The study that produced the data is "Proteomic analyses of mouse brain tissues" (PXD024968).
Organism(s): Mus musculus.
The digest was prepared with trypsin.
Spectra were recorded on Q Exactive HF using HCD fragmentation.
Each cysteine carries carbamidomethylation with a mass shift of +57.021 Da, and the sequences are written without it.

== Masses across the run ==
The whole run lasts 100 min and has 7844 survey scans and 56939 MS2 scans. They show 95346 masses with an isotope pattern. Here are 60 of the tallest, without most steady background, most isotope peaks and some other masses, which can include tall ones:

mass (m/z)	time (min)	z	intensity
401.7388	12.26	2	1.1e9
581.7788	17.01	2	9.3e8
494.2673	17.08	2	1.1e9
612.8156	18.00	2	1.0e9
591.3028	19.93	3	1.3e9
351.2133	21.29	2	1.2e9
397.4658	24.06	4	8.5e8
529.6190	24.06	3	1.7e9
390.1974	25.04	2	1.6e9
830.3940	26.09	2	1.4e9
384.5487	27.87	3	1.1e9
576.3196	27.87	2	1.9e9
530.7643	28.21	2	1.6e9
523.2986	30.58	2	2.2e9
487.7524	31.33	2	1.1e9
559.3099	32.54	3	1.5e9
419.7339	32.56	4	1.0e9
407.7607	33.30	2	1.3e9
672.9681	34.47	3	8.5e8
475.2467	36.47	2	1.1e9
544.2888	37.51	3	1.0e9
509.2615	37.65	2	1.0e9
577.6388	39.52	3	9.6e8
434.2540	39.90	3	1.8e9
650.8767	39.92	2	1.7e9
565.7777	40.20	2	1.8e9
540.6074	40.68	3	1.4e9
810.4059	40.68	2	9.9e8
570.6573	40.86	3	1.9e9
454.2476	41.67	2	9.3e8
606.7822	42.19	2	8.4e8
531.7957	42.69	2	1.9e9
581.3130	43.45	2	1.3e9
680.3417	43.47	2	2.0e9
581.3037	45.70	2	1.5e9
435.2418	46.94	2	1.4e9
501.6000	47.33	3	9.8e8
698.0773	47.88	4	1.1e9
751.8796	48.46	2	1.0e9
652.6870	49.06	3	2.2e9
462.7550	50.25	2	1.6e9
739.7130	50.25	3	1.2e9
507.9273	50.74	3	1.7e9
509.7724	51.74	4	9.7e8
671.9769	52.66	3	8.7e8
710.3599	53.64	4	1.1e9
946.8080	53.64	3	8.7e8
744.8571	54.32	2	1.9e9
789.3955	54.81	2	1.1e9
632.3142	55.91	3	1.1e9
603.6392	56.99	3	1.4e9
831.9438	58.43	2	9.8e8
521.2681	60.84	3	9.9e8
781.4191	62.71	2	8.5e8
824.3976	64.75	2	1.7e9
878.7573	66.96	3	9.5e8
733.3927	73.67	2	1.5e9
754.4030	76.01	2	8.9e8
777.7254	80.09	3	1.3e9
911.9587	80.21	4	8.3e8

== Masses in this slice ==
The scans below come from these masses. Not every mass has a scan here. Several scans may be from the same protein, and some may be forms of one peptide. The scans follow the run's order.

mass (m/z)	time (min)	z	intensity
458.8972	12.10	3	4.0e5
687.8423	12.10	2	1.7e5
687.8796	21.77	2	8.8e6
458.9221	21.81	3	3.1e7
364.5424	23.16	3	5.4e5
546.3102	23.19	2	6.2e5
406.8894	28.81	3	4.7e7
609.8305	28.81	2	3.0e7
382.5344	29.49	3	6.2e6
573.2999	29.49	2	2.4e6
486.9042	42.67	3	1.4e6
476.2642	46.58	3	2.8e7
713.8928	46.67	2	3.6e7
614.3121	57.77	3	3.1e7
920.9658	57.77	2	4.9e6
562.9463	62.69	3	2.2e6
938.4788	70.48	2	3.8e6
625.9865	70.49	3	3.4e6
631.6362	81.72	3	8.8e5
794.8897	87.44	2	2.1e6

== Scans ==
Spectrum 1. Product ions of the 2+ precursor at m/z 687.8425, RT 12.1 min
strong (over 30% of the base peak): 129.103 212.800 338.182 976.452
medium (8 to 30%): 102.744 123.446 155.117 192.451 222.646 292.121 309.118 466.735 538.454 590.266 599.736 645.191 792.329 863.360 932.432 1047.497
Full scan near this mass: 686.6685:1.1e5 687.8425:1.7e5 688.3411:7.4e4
Peptide: KAQALASDHDYR
Match confidence: 99%
Protein: Nebulin-related-anchoring protein (Nrap, Q80XB4)
Annotated peaks: 338.182 = y2, 590.266 = y4, 792.329 = y6, 863.360 = y7, 976.452 = y8, 1047.497 = y9

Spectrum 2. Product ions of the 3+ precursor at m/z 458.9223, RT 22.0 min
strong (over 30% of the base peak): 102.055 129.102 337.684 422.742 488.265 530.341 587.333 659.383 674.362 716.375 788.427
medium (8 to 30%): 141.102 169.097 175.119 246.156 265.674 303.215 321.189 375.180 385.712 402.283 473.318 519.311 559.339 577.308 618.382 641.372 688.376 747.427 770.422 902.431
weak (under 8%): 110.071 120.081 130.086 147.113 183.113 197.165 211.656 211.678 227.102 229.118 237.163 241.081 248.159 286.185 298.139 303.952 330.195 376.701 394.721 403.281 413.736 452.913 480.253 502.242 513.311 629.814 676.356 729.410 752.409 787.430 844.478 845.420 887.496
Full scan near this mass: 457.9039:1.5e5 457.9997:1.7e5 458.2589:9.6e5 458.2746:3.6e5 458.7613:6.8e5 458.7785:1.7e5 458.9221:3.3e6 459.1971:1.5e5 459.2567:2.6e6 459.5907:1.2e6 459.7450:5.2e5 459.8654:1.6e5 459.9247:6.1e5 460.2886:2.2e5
Peptide: RMSLVEEGAVKR
Match confidence: 99%
Protein: Glycogen phosphorylase, muscle form (Pygm, Q9WUB3)
Annotated peaks: 102.055 = imm E, 175.119 = y1, 229.118 = int. VE, 237.163 = y4(2+), 265.674 = y5(2+), 286.185 = y2-NH3, 303.215 = y2, 321.189 = y6-H2O(2+), 330.195 = y6(2+), 375.180 = b3, 385.712 = y7-H2O(2+), 394.721 = y7(2+), 402.283 = y3, 473.318 = y4, 488.265 = b4, 513.311 = y5-NH3, 530.341 = y5, 559.339 = a5, 587.333 = b5, 641.372 = y6-H2O, 659.383 = y6, 688.376 = a6, 716.375 = b6, 770.422 = y7-H2O, 788.427 = y7, 845.420 = b7, 887.496 = y8, 902.431 = b8

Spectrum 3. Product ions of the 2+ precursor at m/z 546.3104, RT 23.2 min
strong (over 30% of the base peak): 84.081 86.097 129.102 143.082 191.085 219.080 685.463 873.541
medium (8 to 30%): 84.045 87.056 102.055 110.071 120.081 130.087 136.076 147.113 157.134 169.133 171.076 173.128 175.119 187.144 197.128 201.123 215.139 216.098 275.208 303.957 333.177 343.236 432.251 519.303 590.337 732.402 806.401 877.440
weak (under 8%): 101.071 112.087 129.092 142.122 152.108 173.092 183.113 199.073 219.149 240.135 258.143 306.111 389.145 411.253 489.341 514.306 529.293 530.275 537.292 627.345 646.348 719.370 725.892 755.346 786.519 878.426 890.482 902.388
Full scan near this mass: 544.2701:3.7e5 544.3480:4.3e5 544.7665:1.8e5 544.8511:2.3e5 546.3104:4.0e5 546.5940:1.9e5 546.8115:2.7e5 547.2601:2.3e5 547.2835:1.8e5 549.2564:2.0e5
Peptide: SMSTPVTLKK
Match confidence: 99%
Protein: Acyl-coenzyme A thioesterase 9, mitochondrial (Acot9, Q9R0X4) (or a close relative)
Annotated peaks: 84.081 = imm K-NH3, 86.097 = imm L/I, 129.102 = y1-H2O, 130.087 = y1-NH3, 147.113 = y1, 191.085 = a2, 219.080 = b2, 275.208 = y2, 306.111 = b3, 343.236 = y6(2+), 389.145 = b4-H2O, 489.341 = y4, 685.463 = y6, 873.541 = y8

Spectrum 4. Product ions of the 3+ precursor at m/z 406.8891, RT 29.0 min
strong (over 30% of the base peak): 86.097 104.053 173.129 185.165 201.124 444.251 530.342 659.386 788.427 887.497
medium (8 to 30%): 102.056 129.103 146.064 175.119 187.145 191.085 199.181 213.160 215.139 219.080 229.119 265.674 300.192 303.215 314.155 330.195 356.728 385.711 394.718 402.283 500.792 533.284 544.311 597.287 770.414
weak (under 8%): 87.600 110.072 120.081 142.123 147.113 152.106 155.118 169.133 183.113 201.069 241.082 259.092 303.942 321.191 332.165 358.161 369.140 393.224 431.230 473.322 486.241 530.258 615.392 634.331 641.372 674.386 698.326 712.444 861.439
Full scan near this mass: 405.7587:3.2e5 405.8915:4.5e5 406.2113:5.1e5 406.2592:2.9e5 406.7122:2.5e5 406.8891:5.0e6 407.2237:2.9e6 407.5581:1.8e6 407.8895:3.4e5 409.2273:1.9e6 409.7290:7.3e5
Relative to scan 2, the neutral mass is about 156.10 Da lighter. Shared peaks include scan 2's y4, y5, y5(2+), y6, y6(2+), y7, y7(2+) and y8. Moved by the same mass: scan 2's b3 to 219.080 (b2 here), b4 to 332.165 (b3 here), b5 to 431.230 (b4 here).
Peptide: MSLVEEGAVKR
Match confidence: 99%
Protein: Glycogen phosphorylase, muscle form (Pygm, Q9WUB3)
Annotated peaks: 86.097 = imm L/I, 102.056 = imm E, 104.053 = imm M, 173.129 = int. SL-CO, 175.119 = y1, 183.113 = int. SL-H2O, 185.165 = int. LV-CO, 191.085 = a2, 201.069 = b2-H2O, 201.124 = int. SL, 213.160 = int. LV, 219.080 = b2, 229.119 = int. VE, 241.082 = int. EE-H2O, 259.092 = int. EE, 265.674 = y5(2+), 300.192 = int. SLV, 303.215 = y2, 314.155 = b3-H2O, 321.191 = y6-H2O(2+), 330.195 = y6(2+), 332.165 = b3, 358.161 = int. VEE, 385.711 = y7-H2O(2+), 394.718 = y7(2+), 402.283 = y3, 431.230 = b4, 444.251 = y8(2+), 473.322 = y4, 500.792 = y9(2+), 530.342 = y5, 544.311 = y10(2+), 641.372 = y6-H2O, 659.386 = y6, 770.414 = y7-H2O, 788.427 = y7, 887.497 = y8

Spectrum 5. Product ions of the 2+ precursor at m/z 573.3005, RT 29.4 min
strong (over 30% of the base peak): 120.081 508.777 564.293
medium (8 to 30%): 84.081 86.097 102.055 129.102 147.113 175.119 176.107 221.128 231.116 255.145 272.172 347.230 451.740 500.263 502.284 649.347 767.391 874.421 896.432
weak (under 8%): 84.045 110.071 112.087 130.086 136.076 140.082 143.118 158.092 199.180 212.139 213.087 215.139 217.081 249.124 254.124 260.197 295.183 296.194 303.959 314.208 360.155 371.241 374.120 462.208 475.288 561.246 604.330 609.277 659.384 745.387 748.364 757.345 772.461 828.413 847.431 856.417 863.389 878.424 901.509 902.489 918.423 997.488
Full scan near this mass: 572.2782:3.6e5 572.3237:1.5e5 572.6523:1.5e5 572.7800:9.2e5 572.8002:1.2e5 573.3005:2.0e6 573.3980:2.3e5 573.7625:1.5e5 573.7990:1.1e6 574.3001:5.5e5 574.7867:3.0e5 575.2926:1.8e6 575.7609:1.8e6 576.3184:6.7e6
Peptide: EPNRFMVPR
Match confidence: 99%
Protein: Glycogen phosphorylase, muscle form (Pygm, Q9WUB3)
Annotated peaks: 84.045 = imm E-H2O, 102.055 = a1, 112.087 = imm R-NH3, 120.081 = imm F, 158.092 = y1-NH3, 175.119 = y1, 231.116 = int. MV, 249.124 = b4(2+), 255.145 = y2-NH3, 272.172 = y2, 371.241 = y3, 451.740 = y7-NH3(2+), 500.263 = y8-NH3(2+), 502.284 = y4, 508.777 = y8(2+), 564.293 = precursor-H2O(2+), 649.347 = y5, 745.387 = int. PNRFMV, 757.345 = b6-H2O, 856.417 = b7-H2O, 874.421 = b7

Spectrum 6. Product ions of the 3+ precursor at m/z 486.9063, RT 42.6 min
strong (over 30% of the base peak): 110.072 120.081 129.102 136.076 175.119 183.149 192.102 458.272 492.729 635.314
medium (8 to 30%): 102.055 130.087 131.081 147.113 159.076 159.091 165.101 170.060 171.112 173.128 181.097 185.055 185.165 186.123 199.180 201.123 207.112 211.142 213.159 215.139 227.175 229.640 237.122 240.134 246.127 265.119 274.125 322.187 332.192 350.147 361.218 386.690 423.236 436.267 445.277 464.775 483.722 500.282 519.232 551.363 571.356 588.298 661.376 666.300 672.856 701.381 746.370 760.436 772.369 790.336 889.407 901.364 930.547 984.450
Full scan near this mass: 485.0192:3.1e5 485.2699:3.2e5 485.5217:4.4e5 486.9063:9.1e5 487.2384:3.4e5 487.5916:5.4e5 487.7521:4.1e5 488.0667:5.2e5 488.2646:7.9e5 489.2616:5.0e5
Peptide: YTPIPDHPDFTR
Match confidence: 99%
Protein: Nebulin-related-anchoring protein (Nrap, Q80XB4)
Annotated peaks: 110.072 = imm H, 120.081 = imm F, 136.076 = imm Y, 175.119 = y1, 237.122 = a2, 265.119 = b2, 350.147 = int. PDH, 386.690 = y6(2+), 423.236 = y3, 483.722 = y8-H2O(2+), 492.729 = y8(2+), 635.314 = y5, 772.369 = y6, 984.450 = y8
Another precursor seems to contribute: DDNGKPYVLPSVR (3+), giving 361.218 = y3, 458.272 = y4, 571.356 = y5, 790.336 = b7, 889.407 = b8

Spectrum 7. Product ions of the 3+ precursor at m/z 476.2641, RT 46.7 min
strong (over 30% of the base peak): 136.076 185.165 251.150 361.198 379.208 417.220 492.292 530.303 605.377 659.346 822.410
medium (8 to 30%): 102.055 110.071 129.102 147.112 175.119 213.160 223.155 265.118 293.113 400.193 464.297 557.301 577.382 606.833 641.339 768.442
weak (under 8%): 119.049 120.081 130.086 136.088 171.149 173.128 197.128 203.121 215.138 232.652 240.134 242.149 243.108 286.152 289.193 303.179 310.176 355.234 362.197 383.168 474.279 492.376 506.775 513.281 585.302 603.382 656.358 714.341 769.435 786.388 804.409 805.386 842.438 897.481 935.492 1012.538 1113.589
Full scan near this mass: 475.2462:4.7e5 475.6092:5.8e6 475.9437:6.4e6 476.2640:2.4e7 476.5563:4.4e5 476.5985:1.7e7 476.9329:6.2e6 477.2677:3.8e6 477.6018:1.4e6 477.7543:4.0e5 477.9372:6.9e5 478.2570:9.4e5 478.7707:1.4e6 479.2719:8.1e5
Peptide: HLQIIYEINQR
Match confidence: 99%
Protein: Glycogen phosphorylase, muscle form (Pygm, Q9WUB3)
Annotated peaks: 102.055 = imm E, 110.071 = imm H, 136.076 = imm Y, 175.119 = y1, 223.155 = a2, 242.149 = int. LQ, 243.108 = int. NQ, 251.150 = b2, 265.118 = int. YE-CO, 286.152 = y2-NH3, 293.113 = int. YE, 303.179 = y2, 355.234 = int. LQI, 361.198 = b3-H2O, 379.208 = b3, 400.193 = y3-NH3, 417.220 = y3, 464.297 = a4, 474.279 = b4-H2O, 492.292 = b4, 513.281 = y4-NH3, 530.303 = y4, 577.382 = a5, 605.377 = b5, 641.339 = y5-H2O, 659.346 = y5, 768.442 = b6, 805.386 = y6-NH3, 822.410 = y6, 897.481 = b7, 935.492 = y7

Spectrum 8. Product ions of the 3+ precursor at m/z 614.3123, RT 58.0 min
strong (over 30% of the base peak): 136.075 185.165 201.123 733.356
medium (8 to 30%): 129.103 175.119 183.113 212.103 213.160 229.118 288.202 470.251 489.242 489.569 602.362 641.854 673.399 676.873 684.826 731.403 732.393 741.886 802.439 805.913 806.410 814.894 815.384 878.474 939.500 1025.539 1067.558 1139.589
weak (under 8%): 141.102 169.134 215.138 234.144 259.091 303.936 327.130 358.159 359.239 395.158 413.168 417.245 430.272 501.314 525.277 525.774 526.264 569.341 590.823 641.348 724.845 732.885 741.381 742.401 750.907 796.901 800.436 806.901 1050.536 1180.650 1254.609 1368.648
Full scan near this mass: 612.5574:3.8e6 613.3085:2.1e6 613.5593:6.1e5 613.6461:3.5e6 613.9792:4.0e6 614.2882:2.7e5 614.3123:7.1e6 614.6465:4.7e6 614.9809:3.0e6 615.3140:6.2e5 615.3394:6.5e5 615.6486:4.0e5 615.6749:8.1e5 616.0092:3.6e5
Peptide: VLYPNDNFFEGKELR
Match confidence: 99%
Protein: Glycogen phosphorylase, muscle form (Pygm, Q9WUB3) (or a close relative)
Annotated peaks: 136.075 = imm Y, 175.119 = y1, 185.165 = a2, 213.160 = b2, 288.202 = y2, 327.130 = int. PND, 417.245 = y3, 489.242 = y12(3+), 602.362 = y5, 684.826 = y11(2+), 724.845 = y12-NH3(2+), 731.403 = y6, 733.356 = y12(2+), 814.894 = y13(2+), 878.474 = y7, 1025.539 = y8, 1139.589 = y9, 1254.609 = y10, 1368.648 = y11

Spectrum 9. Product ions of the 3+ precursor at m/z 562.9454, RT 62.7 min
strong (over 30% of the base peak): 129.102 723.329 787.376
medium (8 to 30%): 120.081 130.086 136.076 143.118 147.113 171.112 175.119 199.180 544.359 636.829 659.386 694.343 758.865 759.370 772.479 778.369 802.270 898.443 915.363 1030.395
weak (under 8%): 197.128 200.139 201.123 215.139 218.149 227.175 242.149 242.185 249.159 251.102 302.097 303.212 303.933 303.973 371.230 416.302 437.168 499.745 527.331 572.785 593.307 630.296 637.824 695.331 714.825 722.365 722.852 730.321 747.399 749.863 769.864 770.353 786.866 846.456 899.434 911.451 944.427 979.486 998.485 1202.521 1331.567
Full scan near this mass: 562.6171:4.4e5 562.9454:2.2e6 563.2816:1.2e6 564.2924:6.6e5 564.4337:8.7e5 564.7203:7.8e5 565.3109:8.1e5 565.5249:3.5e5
Peptide: IGEDYISDLDQLRK plus a sodium ion in place of a proton (+21.982 Da), site not determined
Match confidence: 90%
Protein: Glycogen phosphorylase, muscle form (Pygm, Q9WUB3)
Annotated peaks: 129.102 = y1-H2O, 130.086 = y1-NH3, 136.076 = imm Y, 143.118 = a2, 147.113 = y1, 171.112 = b2, 200.139 = y3-NH3(2+), 201.123 = int. IS, 242.149 = int. QL, 251.102 = int. D[Cation:Na]L, 302.097 = int. GED, 303.212 = y2, 416.302 = y3, 527.331 = y4-NH3, 544.359 = y4, 636.829 = y10(2+), 659.386 = y5, 694.343 = y11(2+), 749.863 = y12-H2O(2+), 758.865 = y12(2+), 759.370 = y12(2+) M+1, 772.479 = y6, 778.369 = b7, 787.376 = y13(2+), 915.363 = b8, 979.486 = y8-NH3

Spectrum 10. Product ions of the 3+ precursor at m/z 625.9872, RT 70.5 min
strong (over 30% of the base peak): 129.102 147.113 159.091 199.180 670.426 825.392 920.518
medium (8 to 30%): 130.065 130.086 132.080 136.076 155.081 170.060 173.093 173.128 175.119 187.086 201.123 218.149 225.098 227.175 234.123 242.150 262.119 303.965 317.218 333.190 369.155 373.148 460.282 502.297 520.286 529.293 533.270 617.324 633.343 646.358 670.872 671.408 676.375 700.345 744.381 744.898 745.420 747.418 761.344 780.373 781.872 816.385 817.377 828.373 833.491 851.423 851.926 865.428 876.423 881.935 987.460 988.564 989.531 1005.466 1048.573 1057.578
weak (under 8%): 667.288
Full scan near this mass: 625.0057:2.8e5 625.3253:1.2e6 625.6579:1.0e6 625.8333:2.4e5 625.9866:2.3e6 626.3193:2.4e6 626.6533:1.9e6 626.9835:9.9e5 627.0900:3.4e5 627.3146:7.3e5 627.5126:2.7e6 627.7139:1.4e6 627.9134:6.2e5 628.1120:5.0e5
Peptide: SSIQITGALEDQMNQLK
Match confidence: 90%
Protein: Alpha-actinin-2 (Actn2, Q9JI91)
Annotated peaks: 129.102 = y1-H2O, 130.086 = y1-NH3, 147.113 = y1, 502.297 = y4, 529.293 = b5, 633.343 = y5, 876.423 = y7, 987.460 = y8-H2O, 1005.466 = y8

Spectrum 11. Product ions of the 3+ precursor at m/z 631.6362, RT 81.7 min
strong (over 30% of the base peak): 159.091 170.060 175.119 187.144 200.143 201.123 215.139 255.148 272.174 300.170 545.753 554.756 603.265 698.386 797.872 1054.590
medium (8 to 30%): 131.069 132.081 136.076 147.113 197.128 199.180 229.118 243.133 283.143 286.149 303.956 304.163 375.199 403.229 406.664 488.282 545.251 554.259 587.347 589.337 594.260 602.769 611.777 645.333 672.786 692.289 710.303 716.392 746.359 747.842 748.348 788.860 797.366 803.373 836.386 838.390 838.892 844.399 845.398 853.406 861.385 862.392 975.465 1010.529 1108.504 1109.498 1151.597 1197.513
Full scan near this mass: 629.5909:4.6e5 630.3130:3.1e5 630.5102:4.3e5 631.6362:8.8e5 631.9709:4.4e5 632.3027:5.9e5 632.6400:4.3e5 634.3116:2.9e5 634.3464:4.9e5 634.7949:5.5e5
Peptide: WLVLCNPGLAEVIAER with an iron(III) ion in place of three protons (+52.911 Da) (unlocalised)
Match confidence: 90%
Protein: Glycogen phosphorylase, muscle form (Pygm, Q9WUB3)
Annotated peaks: 159.091 = imm W, 175.119 = y1, 272.174 = a2, 286.149 = y2-H2O, 300.170 = b2, 304.163 = y2, 375.199 = y3, 488.282 = y4, 545.251 = y10-H2O(2+), 554.259 = y10(2+), 587.347 = y5, 602.769 = y11-NH3(2+), 747.842 = y13(2+), 748.348 = y13(2+) M+1, 788.860 = y14-NH3(2+), 797.366 = y14(2+), 845.398 = y15-NH3(2+)

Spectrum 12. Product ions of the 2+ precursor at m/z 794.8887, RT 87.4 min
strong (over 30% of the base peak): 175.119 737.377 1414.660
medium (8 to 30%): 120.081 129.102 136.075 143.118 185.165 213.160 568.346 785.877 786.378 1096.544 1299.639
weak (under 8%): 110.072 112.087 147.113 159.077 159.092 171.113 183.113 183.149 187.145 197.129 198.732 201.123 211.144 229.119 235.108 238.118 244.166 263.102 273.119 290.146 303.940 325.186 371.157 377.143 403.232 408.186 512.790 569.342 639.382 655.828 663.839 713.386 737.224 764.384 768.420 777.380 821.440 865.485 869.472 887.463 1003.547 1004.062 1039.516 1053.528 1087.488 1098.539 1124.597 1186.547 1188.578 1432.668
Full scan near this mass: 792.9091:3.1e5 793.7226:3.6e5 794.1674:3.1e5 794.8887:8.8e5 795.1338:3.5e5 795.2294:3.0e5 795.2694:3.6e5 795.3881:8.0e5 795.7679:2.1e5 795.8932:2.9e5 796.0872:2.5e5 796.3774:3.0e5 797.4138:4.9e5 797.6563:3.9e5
Peptide: unassigned

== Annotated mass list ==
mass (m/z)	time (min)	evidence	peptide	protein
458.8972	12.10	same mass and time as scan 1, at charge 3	KAQALASDHDYR	Nrap
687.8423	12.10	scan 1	KAQALASDHDYR	Nrap
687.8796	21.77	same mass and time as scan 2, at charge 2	RMSLVEEGAVKR	Pygm
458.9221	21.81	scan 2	RMSLVEEGAVKR	Pygm
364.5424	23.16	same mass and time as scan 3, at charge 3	SMSTPVTLKK	Acot9 (or a close relative)
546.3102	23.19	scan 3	SMSTPVTLKK	Acot9 (or a close relative)
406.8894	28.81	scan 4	MSLVEEGAVKR	Pygm
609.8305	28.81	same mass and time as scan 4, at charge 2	MSLVEEGAVKR	Pygm
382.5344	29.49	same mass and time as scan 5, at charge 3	EPNRFMVPR	Pygm
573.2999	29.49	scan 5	EPNRFMVPR	Pygm
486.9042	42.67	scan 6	YTPIPDHPDFTR	Nrap
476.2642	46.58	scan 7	HLQIIYEINQR	Pygm
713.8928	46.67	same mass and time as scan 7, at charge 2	HLQIIYEINQR	Pygm
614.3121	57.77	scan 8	VLYPNDNFFEGKELR	Pygm (or a close relative)
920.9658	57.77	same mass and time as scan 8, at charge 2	VLYPNDNFFEGKELR	Pygm (or a close relative)
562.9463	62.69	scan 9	IGEDYISDLDQLRK with a sodium ion in place of a proton (+21.982 Da); the site is not settled	Pygm
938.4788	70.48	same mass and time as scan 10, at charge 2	SSIQITGALEDQMNQLK	Actn2
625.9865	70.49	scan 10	SSIQITGALEDQMNQLK	Actn2
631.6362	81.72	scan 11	WLVLCNPGLAEVIAER with an iron(III) ion in place of three protons (+52.911 Da); the site is not settled	Pygm
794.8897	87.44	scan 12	unlabelled	-

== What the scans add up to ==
- Scans 1 and 6: 2 peptides of Nebulin-related-anchoring protein (Nrap, Q80XB4). These scans cover residues 1368-1379 and 1488-1499 of its 1728 residues.
- Scans 2, 4, 5, 7, 8, 9 and 11: 7 peptides of Glycogen phosphorylase, muscle form (Pygm, Q9WUB3). These scans cover residues 279-293, 400-410, 428-439, 492-521 and 594-602 of its 842 residues. 1 of the peptides could also come from a close relative.